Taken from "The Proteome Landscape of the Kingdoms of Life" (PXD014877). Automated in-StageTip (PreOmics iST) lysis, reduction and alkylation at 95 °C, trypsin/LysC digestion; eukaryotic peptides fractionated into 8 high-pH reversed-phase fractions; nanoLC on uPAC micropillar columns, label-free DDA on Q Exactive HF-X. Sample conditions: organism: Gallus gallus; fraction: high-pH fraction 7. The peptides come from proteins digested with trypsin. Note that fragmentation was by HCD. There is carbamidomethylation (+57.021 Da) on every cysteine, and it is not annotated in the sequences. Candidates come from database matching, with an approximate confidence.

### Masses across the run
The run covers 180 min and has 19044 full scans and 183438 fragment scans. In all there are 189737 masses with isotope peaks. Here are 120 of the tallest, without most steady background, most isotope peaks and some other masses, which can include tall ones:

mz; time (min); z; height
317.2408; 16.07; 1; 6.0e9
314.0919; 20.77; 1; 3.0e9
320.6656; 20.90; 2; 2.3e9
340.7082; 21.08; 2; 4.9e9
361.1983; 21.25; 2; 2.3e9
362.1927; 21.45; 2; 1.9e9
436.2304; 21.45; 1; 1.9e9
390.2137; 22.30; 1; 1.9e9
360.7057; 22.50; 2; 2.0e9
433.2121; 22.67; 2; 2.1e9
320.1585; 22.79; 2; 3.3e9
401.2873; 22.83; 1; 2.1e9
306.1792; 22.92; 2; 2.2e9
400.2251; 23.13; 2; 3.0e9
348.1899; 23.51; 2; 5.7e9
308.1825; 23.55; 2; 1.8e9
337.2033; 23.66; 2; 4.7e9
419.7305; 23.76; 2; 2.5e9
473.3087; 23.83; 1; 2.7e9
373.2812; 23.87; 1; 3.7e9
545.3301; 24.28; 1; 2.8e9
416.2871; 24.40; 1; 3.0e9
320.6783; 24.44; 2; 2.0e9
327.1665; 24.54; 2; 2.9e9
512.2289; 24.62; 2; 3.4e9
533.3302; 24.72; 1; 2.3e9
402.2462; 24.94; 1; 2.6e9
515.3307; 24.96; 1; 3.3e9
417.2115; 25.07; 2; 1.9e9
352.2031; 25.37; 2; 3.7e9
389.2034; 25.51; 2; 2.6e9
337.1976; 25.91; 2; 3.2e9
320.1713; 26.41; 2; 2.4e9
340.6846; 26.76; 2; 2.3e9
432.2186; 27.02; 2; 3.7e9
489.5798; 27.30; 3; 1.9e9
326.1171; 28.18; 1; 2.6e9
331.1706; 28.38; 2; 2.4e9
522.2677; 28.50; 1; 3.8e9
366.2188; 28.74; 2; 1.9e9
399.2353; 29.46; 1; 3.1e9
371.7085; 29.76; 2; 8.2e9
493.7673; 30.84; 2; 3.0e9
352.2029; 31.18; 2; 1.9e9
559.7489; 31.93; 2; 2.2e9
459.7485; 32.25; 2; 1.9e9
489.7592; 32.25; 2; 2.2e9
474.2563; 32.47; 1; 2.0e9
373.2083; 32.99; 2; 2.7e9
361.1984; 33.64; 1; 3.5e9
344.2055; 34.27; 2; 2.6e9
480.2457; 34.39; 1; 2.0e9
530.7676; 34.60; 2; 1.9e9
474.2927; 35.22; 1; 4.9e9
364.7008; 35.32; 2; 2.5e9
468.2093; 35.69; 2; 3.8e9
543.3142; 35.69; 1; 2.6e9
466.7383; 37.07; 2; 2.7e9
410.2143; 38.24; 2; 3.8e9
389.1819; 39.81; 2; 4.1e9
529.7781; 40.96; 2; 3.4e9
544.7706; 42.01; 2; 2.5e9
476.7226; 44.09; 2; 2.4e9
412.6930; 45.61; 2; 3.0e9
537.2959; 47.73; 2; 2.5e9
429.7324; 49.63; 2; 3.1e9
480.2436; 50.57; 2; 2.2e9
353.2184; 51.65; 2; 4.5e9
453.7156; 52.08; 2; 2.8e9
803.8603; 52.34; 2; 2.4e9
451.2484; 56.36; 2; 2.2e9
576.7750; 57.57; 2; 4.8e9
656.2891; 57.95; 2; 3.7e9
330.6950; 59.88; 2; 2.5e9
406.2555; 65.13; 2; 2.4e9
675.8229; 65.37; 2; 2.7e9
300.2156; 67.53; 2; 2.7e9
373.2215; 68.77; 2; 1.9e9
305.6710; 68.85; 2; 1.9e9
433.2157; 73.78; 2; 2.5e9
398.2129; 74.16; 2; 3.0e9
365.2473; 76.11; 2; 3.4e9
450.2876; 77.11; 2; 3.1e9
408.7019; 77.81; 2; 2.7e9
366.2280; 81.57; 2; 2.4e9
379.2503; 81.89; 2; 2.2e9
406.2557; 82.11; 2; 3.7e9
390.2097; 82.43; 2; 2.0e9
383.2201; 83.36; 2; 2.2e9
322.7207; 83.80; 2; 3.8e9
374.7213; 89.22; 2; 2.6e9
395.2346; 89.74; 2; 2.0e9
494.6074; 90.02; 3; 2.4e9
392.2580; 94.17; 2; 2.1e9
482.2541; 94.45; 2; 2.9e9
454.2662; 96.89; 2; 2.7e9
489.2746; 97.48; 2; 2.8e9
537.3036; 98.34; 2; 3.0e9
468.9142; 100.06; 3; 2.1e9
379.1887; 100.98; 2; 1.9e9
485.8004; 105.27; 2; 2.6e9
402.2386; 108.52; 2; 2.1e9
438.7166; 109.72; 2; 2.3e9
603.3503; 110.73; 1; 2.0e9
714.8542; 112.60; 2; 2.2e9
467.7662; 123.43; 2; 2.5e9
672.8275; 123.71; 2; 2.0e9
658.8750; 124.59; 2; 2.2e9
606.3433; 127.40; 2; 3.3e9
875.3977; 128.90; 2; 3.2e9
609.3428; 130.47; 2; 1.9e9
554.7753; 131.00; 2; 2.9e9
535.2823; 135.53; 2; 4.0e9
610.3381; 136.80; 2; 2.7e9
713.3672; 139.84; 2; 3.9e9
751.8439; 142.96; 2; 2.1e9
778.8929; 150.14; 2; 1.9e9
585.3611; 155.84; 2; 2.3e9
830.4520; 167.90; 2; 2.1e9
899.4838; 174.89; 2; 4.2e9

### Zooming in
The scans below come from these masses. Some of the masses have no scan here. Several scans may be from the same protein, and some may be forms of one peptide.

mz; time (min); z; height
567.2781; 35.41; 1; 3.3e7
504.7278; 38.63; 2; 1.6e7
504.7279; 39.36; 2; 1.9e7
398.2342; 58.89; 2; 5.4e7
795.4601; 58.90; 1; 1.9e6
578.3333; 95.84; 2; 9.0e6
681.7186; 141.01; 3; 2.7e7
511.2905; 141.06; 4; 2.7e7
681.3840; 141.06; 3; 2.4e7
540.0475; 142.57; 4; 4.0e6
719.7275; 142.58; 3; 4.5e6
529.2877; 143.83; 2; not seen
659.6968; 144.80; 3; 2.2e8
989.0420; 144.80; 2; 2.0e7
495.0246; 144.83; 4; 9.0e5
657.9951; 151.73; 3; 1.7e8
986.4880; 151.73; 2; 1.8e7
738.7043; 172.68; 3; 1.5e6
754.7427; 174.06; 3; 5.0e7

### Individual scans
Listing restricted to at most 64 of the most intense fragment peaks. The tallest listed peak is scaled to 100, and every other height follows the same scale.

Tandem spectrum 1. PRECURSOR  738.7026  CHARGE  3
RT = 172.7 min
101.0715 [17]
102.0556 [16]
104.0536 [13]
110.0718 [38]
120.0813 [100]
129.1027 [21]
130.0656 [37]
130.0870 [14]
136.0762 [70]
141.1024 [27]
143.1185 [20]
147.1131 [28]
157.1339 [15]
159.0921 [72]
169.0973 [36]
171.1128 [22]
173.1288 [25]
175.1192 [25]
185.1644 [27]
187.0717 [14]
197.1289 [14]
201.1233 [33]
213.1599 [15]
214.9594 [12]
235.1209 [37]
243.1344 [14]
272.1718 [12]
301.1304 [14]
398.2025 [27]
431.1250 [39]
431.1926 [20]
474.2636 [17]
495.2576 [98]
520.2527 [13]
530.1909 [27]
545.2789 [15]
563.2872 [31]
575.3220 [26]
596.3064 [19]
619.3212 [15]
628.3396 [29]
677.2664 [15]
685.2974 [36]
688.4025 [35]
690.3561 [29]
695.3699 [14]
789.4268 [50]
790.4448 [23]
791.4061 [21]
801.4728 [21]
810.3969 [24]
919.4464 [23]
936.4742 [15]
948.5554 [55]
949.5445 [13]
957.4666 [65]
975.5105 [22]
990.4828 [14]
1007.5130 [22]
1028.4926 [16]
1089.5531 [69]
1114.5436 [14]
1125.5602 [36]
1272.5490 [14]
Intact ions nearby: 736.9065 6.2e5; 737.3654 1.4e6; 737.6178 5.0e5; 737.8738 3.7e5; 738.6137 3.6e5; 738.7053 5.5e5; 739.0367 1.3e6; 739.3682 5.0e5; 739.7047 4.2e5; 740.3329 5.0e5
Peak assignments:
398.2025,y3+ +HEL
495.2576,y4+ +P
596.3064,y5+ +T
695.3699,y6+ +V
810.3969,y7+ +D
957.4666,y8+ +F
1028.4926,y9+ +A
1125.5602,y10+ +P
563.2872,y10++
171.1128,b2+ +VA
575.3220,b6+
690.3561,b7+ +D
789.4268,b8+ +V
975.5105,b9+ +W
1089.5531,b10+ +N
545.2789,b10++
243.1344,y2-H2O+
143.1185,a2+
141.1024,internal-AP-CO
169.0973,internal-AP
173.1288,internal-VT-CO
201.1233,internal-VT
235.1209,internal-PH
301.1304,internal-WN
431.1926,internal-PAFD
520.2527,internal-PHGID
619.3212,internal-PHGIDV
102.0556,Imm-E
110.0718,Imm-H
120.0813,Imm-F
159.0921,Imm-W
Rank 1: VAPHGIDVWNPAFDVTPHEL
Confidence in the match: confident, 99%
Source protein: Methylthioribose-1-phosphate isomerase (MRI1, A0A8V0XJU7)

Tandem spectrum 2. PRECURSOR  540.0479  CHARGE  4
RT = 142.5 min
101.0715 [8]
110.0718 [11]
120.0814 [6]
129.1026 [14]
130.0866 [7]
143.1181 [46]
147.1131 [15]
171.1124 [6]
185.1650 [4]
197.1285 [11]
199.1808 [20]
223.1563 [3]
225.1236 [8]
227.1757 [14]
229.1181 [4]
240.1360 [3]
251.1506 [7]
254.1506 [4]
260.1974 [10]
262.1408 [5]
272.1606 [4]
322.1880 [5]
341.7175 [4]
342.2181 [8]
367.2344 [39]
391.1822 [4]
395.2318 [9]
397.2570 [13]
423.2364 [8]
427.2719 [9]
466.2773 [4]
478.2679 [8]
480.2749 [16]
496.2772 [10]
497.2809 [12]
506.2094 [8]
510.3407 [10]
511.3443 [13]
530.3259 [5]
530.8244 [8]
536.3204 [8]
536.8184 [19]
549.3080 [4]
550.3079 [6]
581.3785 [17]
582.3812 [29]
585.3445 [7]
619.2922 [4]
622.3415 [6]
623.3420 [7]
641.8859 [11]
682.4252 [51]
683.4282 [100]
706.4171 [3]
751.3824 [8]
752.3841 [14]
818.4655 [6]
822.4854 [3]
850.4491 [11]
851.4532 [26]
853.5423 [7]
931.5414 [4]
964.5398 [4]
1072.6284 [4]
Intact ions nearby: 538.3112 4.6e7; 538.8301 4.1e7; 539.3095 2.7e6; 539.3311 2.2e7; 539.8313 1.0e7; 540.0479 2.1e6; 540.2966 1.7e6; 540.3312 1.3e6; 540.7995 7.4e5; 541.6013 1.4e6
Peak assignments:
262.1408,y2+ +KD
391.1822,y3+ +E
506.2094,y4+ +D
619.2922,y5+ +I
822.4854,b7+
480.2749,b8++ +H
1072.6284,b9+ +L
536.8184,b9++
585.3445,b10++ +P
641.8859,b11++ +I
101.0715,Imm-Q
110.0718,Imm-H
Rank 1: LRDPLQVHLPIQQIDEKD
Confidence in the match: fairly confident, 90%
Source protein: Calcium uniporter protein (MCU, A0A8V0ZQG9)

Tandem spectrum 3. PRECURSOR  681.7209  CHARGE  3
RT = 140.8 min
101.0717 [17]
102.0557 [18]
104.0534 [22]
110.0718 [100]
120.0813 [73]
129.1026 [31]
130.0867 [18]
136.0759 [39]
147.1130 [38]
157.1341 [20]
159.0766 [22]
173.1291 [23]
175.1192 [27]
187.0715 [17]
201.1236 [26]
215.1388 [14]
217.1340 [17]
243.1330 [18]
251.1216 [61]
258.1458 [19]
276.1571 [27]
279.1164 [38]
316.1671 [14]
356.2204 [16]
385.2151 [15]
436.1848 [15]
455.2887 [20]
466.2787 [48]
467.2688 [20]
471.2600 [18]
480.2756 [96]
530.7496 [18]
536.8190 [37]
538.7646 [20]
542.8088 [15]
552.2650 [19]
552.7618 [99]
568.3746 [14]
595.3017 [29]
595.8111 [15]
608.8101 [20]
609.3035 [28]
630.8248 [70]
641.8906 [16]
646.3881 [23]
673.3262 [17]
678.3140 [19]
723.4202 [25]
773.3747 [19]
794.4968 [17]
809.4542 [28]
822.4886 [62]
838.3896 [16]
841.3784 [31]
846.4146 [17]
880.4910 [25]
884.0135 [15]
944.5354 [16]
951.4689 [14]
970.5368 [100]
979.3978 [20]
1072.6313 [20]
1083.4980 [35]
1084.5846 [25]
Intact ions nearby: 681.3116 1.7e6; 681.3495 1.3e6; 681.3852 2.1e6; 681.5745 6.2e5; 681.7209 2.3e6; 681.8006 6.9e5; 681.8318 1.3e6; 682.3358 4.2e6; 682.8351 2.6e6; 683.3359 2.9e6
Peak assignments:
147.1130,y1+ +K
276.1571,y2+ +E
970.5368,y8+
385.2151,b3+ +LRD
723.4202,b6+ +PLQ
822.4886,b7+ +V
480.2756,b8++ +H
1072.6313,b9+ +L
536.8190,b9++
641.8906,b11++ +PI
884.0135,b15++
129.1026,y1-H2O+
130.0867,y1-NH3+
258.1458,y2-H2O+
794.4968,a7+
101.0717,Imm-Q
102.0557,Imm-E
110.0718,Imm-H
Rank 1: LRDPLQVHLPIQQIDEK with an M+1 precursor
Confidence in the match: confident, 99%
Source protein: Calcium uniporter protein (MCU, A0A8V0ZQG9)

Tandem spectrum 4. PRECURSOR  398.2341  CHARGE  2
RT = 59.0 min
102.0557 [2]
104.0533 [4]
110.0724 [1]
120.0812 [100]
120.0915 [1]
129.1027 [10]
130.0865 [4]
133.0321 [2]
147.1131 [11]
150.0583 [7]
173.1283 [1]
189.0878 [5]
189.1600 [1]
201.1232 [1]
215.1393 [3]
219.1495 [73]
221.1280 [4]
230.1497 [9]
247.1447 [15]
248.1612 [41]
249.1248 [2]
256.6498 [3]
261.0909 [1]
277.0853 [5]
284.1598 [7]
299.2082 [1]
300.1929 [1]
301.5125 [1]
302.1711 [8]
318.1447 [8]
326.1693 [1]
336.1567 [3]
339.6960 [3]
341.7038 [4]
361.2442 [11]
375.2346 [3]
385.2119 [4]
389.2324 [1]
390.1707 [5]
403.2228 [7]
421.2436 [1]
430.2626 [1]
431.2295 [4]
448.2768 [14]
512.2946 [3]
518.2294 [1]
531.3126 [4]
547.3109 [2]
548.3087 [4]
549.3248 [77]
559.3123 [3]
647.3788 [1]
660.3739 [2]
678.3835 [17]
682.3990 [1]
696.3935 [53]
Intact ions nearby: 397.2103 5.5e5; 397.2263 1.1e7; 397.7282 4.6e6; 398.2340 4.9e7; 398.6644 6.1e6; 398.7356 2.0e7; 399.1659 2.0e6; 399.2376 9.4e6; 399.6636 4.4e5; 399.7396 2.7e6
Peak assignments:
147.1131,y1+ +K
248.1612,y2+ +T
361.2442,y3+ +I
448.2768,y4+ +S
549.3248,y5+ +T
696.3935,y6+ +F
247.1447,b2+ +VF
548.3087,b5+ +TSI
129.1027,y1-H2O+
130.0865,y1-NH3+
230.1497,y2-H2O+
430.2626,y4-H2O+
531.3126,y5-H2O+
678.3835,y6-H2O+
339.6960,y6-H2O++
219.1495,a2+
389.2324,parent-H2O++
173.1283,internal-SI-CO
189.0878,internal-TS
201.1232,internal-SI
215.1393,internal-IT
221.1280,internal-FT-CO
249.1248,internal-FT
284.1598,internal-TSI-H2O
302.1711,internal-TSI
318.1447,internal-FTS-H2O
336.1567,internal-FTS
120.0812,Imm-F
Rank 1: VFTSITK
Confidence in the match: confident, 98%
Source protein: Ceramide synthase 5 (CERS5, A0A8V0ZL85)

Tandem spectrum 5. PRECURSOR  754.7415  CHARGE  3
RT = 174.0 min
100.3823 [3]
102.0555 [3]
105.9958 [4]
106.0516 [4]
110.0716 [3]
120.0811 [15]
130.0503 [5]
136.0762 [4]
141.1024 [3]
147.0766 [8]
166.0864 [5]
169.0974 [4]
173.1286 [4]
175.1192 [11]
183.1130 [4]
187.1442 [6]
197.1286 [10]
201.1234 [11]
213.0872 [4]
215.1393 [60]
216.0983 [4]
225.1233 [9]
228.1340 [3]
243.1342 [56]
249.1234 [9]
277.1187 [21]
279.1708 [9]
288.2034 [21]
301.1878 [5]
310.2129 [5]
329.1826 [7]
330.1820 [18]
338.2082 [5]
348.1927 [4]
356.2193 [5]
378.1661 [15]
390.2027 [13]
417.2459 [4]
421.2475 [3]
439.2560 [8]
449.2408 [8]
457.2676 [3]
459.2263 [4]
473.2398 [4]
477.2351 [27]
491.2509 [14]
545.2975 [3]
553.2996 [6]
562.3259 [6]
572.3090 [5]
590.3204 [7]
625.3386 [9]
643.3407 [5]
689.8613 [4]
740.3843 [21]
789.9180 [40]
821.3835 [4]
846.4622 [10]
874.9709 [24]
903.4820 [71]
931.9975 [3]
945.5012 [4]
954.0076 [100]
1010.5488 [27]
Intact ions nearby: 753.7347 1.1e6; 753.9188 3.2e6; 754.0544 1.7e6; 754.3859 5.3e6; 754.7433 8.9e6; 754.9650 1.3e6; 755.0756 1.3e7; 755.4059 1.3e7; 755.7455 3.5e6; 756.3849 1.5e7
Peak assignments:
175.1192,y1+ +R
288.2034,y2+ +L
417.2459,y3+ +E
643.3407,y5+ +PE
625.3386,y10++
689.8613,y11++ +E
740.3843,y12++ +T
789.9180,y13++ +V
846.4622,y14++ +I
874.9709,y15++ +G
903.4820,y16++ +G
954.0076,y17++ +T
1010.5488,y18++ +I
243.1342,b2+ +EL
356.2193,b3+ +I
457.2676,b4+ +T
945.5012,y17-NH3++
225.1233,b2-H2O+
338.2082,b3-H2O+
439.2560,b4-H2O+
553.2996,b6-H2O+
102.0555,a1+
215.1393,a2+
173.1286,internal-VT-CO
183.1130,internal-VT-H2O
201.1234,internal-VT
216.0983,internal-TGG
228.1340,internal-GGI
249.1234,internal-EF-CO
277.1187,internal-EF
329.1826,internal-ITGG
378.1661,internal-TEF
477.2351,internal-VTEF
120.0811,Imm-F
Rank 1: ELITGGIVTEFGVFRPEELR
Confidence in the match: confident, 99%
Source protein: Methylthioribose-1-phosphate isomerase (MRI1, A0A8V0XJU7)

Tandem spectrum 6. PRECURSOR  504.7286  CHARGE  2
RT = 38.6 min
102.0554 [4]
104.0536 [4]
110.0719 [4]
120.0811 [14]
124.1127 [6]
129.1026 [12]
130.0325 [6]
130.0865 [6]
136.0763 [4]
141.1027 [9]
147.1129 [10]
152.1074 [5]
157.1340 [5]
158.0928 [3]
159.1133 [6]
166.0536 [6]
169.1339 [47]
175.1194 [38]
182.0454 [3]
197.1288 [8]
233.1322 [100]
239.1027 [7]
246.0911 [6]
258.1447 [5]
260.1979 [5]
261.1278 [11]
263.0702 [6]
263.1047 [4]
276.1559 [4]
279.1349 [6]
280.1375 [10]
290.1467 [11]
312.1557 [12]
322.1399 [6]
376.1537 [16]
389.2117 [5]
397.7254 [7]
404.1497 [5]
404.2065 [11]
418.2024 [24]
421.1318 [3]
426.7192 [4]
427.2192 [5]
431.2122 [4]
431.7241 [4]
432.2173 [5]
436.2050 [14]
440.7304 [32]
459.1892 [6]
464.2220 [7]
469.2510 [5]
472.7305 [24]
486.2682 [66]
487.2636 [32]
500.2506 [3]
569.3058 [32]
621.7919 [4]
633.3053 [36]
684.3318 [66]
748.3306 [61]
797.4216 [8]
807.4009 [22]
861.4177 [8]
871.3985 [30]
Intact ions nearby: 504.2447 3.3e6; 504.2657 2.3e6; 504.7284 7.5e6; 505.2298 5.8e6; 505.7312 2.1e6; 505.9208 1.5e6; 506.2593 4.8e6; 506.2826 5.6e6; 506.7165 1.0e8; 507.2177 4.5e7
Peak assignments:
175.1194,y1+ +R
290.1467,y2+ +D
389.2117,y3+ +V
486.2682,y4+ +P
633.3053,y5+ +M[Oxidation]
748.3306,y6+ +D
861.4177,y7+ +I
431.2122,y7++
261.1278,b2+ +M[Oxidation]I
376.1537,b3+ +D
158.0928,y1-NH3+
569.3058,y5-CH4SO+
684.3318,y6-CH4SO+
797.4216,y7-CH4SO+
197.1288,b2-CH4SO+
312.1557,b3-CH4SO+
459.1892,b4-CH4SO+
233.1322,a2+
472.7305,parent-CH4SO++
104.0536,Imm-M
Rank 1: M[Oxidation]IDM[Oxidation]PVDR
Confidence in the match: confident, 99%
Source protein: RNA binding protein with serine rich domain 1 (RNPS1, E1BV45)

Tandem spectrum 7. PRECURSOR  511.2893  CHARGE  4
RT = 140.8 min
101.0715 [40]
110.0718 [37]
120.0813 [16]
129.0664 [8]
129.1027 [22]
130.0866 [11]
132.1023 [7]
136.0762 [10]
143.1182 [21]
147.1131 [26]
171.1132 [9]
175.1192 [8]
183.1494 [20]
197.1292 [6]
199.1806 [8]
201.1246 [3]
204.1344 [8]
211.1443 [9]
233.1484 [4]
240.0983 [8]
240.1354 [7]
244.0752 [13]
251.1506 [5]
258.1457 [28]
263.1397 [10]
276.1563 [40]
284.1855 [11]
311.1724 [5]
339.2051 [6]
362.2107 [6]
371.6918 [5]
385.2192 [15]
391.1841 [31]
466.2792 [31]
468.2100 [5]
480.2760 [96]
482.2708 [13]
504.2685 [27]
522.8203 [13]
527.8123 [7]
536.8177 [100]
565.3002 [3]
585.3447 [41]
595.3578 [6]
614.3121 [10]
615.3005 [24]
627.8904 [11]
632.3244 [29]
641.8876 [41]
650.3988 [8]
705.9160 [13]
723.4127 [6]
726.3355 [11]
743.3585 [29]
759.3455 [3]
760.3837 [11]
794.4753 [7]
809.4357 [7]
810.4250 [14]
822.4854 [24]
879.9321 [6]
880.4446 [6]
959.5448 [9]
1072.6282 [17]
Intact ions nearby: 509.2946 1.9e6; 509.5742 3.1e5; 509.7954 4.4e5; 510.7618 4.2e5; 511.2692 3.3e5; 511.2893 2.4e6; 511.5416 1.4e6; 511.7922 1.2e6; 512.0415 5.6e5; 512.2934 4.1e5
Against scan 2, this peptide measures about 115.03 Da lighter. Recurring here: scan 2's b7+, b8++, b9+, b9++, b10++ and b11++. Moved by the same mass: that scan's y3+ to 276.1563 (y2+ here), y4+ to 391.1841 (y3+ here), y5+ to 504.2685 (y4+ here).
Peak assignments:
147.1131,y1+ +K
276.1563,y2+ +E
391.1841,y3+ +D
504.2685,y4+ +I
632.3244,y5+ +Q
760.3837,y6+ +Q
385.2192,b3+ +LRD
482.2708,b4+ +P
595.3578,b5+ +L
723.4127,b6+ +Q
362.2107,b6++
822.4854,b7+ +V
959.5448,b8+ +H
480.2760,b8++
1072.6282,b9+ +L
536.8177,b9++
585.3447,b10++ +P
641.8876,b11++ +I
705.9160,b12++ +Q
129.1027,y1-H2O+
130.0866,y1-NH3+
258.1457,y2-H2O+
614.3121,y5-H2O+
615.3005,y5-NH3+
743.3585,y6-NH3+
371.6918,y6-H2O++
527.8123,b9-H2O++
183.1494,internal-PL-CO
211.1443,internal-PL
251.1506,internal-HL
339.2051,internal-PLQ
101.0715,Imm-Q
110.0718,Imm-H
Rank 1: LRDPLQVHLPIQQIDEK
Confidence in the match: confident, 99%
Source protein: Calcium uniporter protein (MCU, A0A8V0ZQG9)

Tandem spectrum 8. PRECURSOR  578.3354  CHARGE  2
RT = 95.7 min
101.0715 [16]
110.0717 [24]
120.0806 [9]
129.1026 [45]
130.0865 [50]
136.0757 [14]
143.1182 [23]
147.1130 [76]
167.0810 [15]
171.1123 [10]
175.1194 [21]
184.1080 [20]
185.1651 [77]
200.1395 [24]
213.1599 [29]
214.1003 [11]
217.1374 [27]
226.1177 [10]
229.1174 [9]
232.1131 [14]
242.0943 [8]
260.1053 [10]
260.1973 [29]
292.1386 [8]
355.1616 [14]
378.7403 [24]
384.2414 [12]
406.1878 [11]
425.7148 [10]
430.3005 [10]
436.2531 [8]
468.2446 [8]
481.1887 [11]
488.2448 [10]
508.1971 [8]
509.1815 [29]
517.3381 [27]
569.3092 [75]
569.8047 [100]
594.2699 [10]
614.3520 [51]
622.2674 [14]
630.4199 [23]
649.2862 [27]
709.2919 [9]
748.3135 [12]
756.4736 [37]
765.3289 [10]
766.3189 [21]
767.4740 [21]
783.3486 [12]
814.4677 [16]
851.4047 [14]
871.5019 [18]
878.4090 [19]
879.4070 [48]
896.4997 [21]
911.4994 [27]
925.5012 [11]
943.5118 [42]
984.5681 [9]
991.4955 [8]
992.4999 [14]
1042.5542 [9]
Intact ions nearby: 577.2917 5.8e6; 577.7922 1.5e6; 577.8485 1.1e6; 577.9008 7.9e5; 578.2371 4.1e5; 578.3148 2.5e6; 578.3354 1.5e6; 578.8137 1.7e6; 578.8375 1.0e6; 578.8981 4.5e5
Peak assignments:
147.1130,y1+ +K
260.1973,y2+ +I
614.3520,y5+ +PQE
814.4677,y7+ +SL
943.5118,y8+ +E
213.1599,b2+ +LV
129.1026,y1-H2O+
130.0865,y1-NH3+
925.5012,y8-H2O+
185.1651,a2+
355.1616,internal-PQE
468.2446,internal-LPQE
101.0715,Imm-Q
Rank 1: LVESLPQEIK
Confidence in the match: fairly confident, 85%
Source protein: Large ribosomal subunit protein bL12m (MRPL12, P52815, Homo sapiens)

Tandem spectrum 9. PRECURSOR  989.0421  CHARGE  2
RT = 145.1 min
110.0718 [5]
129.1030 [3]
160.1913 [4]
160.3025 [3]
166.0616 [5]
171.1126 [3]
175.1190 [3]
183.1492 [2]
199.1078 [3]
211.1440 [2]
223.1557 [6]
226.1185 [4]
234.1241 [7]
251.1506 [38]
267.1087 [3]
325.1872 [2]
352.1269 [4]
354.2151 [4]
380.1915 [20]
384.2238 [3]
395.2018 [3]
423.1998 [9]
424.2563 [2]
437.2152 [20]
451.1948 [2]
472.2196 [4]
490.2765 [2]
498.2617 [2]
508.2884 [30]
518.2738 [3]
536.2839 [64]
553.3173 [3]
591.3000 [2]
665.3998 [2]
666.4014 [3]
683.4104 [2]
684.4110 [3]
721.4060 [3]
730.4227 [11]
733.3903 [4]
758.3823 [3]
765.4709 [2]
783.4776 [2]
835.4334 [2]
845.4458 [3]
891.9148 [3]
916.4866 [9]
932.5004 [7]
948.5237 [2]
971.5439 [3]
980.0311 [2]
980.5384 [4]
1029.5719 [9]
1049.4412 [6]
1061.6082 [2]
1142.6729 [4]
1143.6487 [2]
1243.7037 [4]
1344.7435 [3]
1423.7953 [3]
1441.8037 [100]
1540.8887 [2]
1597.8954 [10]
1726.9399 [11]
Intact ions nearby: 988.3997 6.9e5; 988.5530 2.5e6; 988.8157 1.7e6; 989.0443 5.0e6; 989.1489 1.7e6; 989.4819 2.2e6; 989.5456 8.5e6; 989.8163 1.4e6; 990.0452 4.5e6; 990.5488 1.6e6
Peak assignments:
175.1190,y1+ +R
730.4227,y8+
845.4458,y9+ +D
916.4866,y10+ +A
1029.5719,y11+ +I
1243.7037,y13+ +TL
1344.7435,y14+ +T
1441.8037,y15+ +P
721.4060,y15++
1597.8954,y17+ +GV
1726.9399,y18+ +E
932.5004,y19++ +H
251.1506,b2+ +LH
380.1915,b3+ +E
437.2152,b4+ +G
536.2839,b5+ +V
835.4334,b8+ +PTT
948.5237,b9+ +L
1061.6082,b10+ +I
1423.7953,y15-H2O+
518.2738,b5-H2O+
223.1557,a2+
508.2884,a5+
980.0311,parent-H2O++
980.5384,parent-NH3++
171.1126,internal-PT-CO
199.1078,internal-PT
267.1087,internal-HE
423.1998,internal-HEGV
110.0718,Imm-H
Rank 1: LHEGVPTTLIADSAAAAAIR
Confidence in the match: confident, 99%
Source protein: Methylthioribose-1-phosphate isomerase (MRI1, A0A8V0XJU7)

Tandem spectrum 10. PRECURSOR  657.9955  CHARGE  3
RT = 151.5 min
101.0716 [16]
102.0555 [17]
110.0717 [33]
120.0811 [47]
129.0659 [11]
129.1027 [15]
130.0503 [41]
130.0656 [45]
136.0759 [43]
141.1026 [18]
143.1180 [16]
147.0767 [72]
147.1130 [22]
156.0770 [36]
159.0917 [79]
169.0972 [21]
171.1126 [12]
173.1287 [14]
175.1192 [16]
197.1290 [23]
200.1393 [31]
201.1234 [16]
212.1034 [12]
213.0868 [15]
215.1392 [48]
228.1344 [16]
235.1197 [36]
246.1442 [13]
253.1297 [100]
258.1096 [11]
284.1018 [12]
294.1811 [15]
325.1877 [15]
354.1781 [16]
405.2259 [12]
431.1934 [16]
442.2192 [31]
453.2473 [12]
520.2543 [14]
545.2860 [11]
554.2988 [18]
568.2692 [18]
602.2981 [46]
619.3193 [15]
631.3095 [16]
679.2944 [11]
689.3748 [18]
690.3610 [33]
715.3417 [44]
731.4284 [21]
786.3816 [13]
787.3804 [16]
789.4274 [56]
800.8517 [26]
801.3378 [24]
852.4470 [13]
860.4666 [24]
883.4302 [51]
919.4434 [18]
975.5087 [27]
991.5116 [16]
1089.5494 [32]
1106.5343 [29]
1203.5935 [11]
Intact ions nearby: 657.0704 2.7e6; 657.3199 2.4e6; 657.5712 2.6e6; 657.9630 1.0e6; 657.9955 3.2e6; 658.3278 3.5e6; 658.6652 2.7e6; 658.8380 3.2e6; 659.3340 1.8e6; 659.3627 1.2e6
Relative to scan 1, the neutral mass is about 242.12 Da lighter. Shared peaks include scan 1's b2+, b7+, b8+, b9+ and b10+. Moved by the same mass: that scan's y3+ to 156.0770 (y1+ here), y4+ to 253.1297 (y2+ here), y5+ to 354.1781 (y3+ here), y6+ to 453.2473 (y4+ here), y7+ to 568.2692 (y5+ here).
Peak assignments:
156.0770,y1+ +H
253.1297,y2+ +P
354.1781,y3+ +T
453.2473,y4+ +V
568.2692,y5+ +D
715.3417,y6+ +F
786.3816,y7+ +A
883.4302,y8+ +P
442.2192,y8++
171.1126,b2+ +VA
405.2259,b4+ +PH
690.3610,b7+ +GID
789.4274,b8+ +V
975.5087,b9+ +W
1089.5494,b10+ +N
235.1197,y2-H2O+
143.1180,a2+
141.1026,internal-AP-CO
169.0972,internal-AP
173.1287,internal-VT-CO
201.1234,internal-VT
212.1034,internal-NP
431.1934,internal-PAFD
520.2543,internal-PHGID
619.3193,internal-PHGIDV
631.3095,internal-PAFDVT
110.0717,Imm-H
120.0811,Imm-F
159.0917,Imm-W
Rank 1: VAPHGIDVWNPAFDVTPH
Confidence in the match: confident, 99%
Source protein: Methylthioribose-1-phosphate isomerase (MRI1, A0A8V0XJU7)

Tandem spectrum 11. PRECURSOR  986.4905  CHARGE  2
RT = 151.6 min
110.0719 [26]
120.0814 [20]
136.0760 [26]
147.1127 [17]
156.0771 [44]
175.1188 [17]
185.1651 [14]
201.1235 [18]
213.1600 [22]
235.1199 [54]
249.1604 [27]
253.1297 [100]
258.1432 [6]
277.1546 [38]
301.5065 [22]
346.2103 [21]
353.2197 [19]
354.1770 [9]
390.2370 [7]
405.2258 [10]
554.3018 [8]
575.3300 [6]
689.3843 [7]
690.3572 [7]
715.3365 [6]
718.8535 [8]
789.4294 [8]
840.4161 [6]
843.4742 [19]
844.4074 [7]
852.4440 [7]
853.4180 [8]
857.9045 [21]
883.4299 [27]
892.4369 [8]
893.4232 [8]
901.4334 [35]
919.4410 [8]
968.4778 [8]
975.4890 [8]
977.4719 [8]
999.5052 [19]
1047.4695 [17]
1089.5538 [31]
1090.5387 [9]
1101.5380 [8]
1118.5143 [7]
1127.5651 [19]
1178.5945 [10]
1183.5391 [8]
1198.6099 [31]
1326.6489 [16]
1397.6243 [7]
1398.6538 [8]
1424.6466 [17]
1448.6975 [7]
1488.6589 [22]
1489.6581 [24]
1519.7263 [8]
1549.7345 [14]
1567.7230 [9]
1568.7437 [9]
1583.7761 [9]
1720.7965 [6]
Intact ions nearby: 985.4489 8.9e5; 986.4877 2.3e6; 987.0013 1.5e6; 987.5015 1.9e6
The same neutral mass as scan 10, at another charge and at about the same time. Recurring here: scan 10's b8+, b9+, b10+, y1+, y2+, y3+, y6+ and y8+.
Peak assignments:
156.0771,y1+ +H
253.1297,y2+ +P
354.1770,y3+ +T
715.3365,y6+ +FDV
883.4299,y8+ +PA
1183.5391,y10+ +WN
1397.6243,y12+ +DV
1567.7230,y14+ +GI
901.4334,y16++ +PH
405.2258,b4+
575.3300,b6+ +GI
690.3572,b7+ +D
789.4294,b8+ +V
975.4890,b9+ +W
1089.5538,b10+ +N
1519.7263,b14+
235.1199,y2-H2O+
1549.7345,y14-H2O+
844.4074,y15-NH3++
892.4369,y16-H2O++
977.4719,parent-H2O++
110.0719,Imm-H
120.0814,Imm-F
Rank 1: VAPHGIDVWNPAFDVTPH
Confidence in the match: confident, 99%
Source protein: Methylthioribose-1-phosphate isomerase (MRI1, A0A8V0XJU7)

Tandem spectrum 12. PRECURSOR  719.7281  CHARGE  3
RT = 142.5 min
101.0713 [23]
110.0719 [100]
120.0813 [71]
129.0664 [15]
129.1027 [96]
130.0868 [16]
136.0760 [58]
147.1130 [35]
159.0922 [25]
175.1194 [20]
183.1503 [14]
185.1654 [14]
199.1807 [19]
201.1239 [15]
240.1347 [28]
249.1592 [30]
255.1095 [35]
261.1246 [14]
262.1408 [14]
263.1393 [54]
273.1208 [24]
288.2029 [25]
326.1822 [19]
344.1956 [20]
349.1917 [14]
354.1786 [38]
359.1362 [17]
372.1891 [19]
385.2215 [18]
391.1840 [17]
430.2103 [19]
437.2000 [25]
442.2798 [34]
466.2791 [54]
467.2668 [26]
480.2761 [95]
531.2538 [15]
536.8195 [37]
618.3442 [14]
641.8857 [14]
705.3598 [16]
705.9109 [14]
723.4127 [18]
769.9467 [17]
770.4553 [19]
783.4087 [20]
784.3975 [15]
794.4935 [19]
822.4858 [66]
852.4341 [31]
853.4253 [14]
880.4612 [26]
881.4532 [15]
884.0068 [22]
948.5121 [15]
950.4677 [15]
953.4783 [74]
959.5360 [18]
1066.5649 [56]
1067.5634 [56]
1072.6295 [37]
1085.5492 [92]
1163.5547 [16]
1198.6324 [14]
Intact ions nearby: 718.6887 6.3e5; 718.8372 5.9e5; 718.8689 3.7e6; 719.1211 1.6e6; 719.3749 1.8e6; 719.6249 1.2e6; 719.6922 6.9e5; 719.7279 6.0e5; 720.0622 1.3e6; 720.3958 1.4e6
Same neutral mass as scan 2, in a different charge state and at about the same time. The peaks in common include scan 2's b7+, b8++, b9+, b9++, b11++, y2+ and y3+.
Peak assignments:
262.1408,y2+ +KD
391.1840,y3+ +E
1085.5492,y9+
1198.6324,y10+ +L
385.2215,b3+ +LRD
723.4127,b6+ +PLQ
822.4858,b7+ +V
959.5360,b8+ +H
480.2761,b8++
1072.6295,b9+ +L
536.8195,b9++
641.8857,b11++ +PI
705.9109,b12++ +Q
769.9467,b13++ +Q
884.0068,b15++ +ID
948.5121,b16++ +E
794.4935,a7+
101.0713,Imm-Q
110.0719,Imm-H
770.4553,b13++ 13C
Rank 1: LRDPLQVHLPIQQIDEKD
Confidence in the match: confident, 99%
Source protein: Calcium uniporter protein (MCU, A0A8V0ZQG9)

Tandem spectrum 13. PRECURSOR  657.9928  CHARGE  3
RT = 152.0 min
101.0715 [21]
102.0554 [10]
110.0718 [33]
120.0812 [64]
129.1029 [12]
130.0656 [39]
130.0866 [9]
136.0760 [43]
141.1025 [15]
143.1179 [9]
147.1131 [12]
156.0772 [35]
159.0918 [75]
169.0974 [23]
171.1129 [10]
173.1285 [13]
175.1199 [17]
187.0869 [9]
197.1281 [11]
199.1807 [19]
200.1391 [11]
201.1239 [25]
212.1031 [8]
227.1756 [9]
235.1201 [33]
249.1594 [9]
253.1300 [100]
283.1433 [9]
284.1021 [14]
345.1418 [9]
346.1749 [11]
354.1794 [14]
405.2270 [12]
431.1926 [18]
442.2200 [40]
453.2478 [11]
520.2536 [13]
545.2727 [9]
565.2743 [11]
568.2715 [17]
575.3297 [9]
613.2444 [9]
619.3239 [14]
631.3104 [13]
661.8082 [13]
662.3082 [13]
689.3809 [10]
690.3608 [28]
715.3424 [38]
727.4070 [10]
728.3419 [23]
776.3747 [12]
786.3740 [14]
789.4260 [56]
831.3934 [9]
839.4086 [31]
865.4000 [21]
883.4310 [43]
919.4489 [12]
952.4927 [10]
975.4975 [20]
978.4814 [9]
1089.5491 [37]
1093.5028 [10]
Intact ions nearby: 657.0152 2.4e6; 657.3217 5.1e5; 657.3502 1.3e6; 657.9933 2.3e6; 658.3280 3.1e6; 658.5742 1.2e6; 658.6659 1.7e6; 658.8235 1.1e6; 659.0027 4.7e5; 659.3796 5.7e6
Same precursor as scan 10. The peaks in common include that scan's y2+, y3+, y4+, y5+, y6+, y7+, y8+ and y8++.
Peak assignments:
156.0772,y1+ +H
253.1300,y2+ +P
354.1794,y3+ +T
453.2478,y4+ +V
568.2715,y5+ +D
715.3424,y6+ +F
786.3740,y7+ +A
883.4310,y8+ +P
442.2200,y8++
171.1129,b2+ +VA
405.2270,b4+ +PH
575.3297,b6+ +GI
690.3608,b7+ +D
789.4260,b8+ +V
975.4975,b9+ +W
1089.5491,b10+ +N
545.2727,b10++
235.1201,y2-H2O+
143.1179,a2+
141.1025,internal-AP-CO
169.0974,internal-AP
173.1285,internal-VT-CO
201.1239,internal-VT
212.1031,internal-NP
431.1926,internal-PAFD
520.2536,internal-PHGID
619.3239,internal-PHGIDV
631.3104,internal-PAFDVT
110.0718,Imm-H
120.0812,Imm-F
159.0918,Imm-W
Rank 1: VAPHGIDVWNPAFDVTPH
Confidence in the match: confident, 99%
Source protein: Methylthioribose-1-phosphate isomerase (MRI1, A0A8V0XJU7)

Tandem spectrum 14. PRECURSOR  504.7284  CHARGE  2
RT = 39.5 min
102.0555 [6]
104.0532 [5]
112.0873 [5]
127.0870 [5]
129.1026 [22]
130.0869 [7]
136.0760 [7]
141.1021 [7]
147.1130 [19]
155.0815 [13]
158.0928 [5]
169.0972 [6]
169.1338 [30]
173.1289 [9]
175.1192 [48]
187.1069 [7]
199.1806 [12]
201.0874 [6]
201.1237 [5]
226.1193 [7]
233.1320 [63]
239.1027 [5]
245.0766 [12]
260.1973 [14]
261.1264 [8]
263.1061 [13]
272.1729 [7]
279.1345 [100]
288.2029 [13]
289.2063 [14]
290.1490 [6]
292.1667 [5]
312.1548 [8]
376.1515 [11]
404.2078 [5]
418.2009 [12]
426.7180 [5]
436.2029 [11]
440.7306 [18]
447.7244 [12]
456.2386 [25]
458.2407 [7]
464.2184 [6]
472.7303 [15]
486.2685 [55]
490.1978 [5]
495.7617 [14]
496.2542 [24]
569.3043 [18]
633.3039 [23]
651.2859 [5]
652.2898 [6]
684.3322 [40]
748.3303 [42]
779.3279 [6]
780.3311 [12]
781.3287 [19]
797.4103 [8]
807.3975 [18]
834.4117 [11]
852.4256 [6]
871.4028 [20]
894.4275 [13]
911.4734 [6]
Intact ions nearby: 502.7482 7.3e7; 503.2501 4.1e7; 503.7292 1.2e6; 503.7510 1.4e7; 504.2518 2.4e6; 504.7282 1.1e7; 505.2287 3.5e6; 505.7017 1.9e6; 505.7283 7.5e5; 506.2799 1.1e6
Same precursor as scan 6. Recurring here: that scan's b2+, b3+, y1+, y2+, y4+, y5+ and y6+.
Peak assignments:
175.1192,y1+ +R
290.1490,y2+ +D
486.2685,y4+ +PV
633.3039,y5+ +M[Oxidation]
748.3303,y6+ +D
261.1264,b2+ +M[Oxidation]I
376.1515,b3+ +D
158.0928,y1-NH3+
569.3043,y5-CH4SO+
684.3322,y6-CH4SO+
312.1548,b3-CH4SO+
233.1320,a2+
472.7303,parent-CH4SO++
104.0532,Imm-M
112.0873,Imm-R-NH3
Rank 1: M[Oxidation]IDM[Oxidation]PVDR
Confidence in the match: confident, 99%
Source protein: RNA binding protein with serine rich domain 1 (RNPS1, E1BV45)

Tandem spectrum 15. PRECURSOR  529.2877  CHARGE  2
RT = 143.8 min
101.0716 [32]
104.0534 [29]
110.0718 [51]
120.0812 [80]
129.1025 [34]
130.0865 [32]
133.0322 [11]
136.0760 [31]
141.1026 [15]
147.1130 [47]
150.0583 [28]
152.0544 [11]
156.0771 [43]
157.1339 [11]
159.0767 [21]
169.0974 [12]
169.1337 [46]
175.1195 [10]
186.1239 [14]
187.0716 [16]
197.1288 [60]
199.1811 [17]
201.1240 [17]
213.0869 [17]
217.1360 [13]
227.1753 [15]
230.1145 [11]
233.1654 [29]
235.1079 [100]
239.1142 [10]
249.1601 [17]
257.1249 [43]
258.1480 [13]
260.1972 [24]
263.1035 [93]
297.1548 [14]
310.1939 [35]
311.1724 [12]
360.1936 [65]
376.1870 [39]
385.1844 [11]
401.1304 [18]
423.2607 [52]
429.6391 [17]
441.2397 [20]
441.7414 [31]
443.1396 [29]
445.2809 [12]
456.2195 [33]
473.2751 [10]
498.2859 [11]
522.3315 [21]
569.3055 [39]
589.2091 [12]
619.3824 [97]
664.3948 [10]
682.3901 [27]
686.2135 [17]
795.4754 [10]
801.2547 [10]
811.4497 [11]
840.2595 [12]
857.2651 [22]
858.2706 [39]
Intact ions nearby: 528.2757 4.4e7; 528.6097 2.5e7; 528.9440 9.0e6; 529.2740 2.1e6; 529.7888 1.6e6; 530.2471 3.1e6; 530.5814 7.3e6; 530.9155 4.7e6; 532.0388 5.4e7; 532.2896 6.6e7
Peak assignments: no ion series assigned
Rank 1: no reliable match

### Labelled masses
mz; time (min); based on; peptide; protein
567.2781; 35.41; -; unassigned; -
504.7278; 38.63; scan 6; M[Oxidation]IDM[Oxidation]PVDR; RNPS1
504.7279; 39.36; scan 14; M[Oxidation]IDM[Oxidation]PVDR; RNPS1
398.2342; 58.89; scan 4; VFTSITK; CERS5
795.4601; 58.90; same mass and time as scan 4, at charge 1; VFTSITK; CERS5
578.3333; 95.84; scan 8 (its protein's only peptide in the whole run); LVESLPQEIK; MRPL12 (rests on one peptide)
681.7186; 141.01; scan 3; LRDPLQVHLPIQQIDEK with an M+1 precursor; MCU
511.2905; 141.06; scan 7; LRDPLQVHLPIQQIDEK; MCU
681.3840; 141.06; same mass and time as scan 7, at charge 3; LRDPLQVHLPIQQIDEK; MCU
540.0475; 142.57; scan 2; LRDPLQVHLPIQQIDEKD; MCU
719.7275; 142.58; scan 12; LRDPLQVHLPIQQIDEKD; MCU
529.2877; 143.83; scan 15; unassigned; -
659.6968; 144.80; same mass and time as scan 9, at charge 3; LHEGVPTTLIADSAAAAAIR; MRI1
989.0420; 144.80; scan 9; LHEGVPTTLIADSAAAAAIR; MRI1
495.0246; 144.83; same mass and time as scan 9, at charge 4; LHEGVPTTLIADSAAAAAIR; MRI1
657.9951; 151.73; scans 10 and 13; VAPHGIDVWNPAFDVTPH; MRI1
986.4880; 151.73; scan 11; VAPHGIDVWNPAFDVTPH; MRI1
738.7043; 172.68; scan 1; VAPHGIDVWNPAFDVTPHEL; MRI1
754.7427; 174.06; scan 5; ELITGGIVTEFGVFRPEELR; MRI1

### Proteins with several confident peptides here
- Scans 1, 5, 9, 10, 11 and 13: 4 peptides of Methylthioribose-1-phosphate isomerase (MRI1, A0A8V0XJU7). These scans cover residues 231-250 and 327-364 of its 463 residues.
- Scans 2, 3, 7 and 12: 2 peptides of Calcium uniporter protein (MCU, A0A8V0ZQG9). These scans cover residues 336-353 of its 353 residues.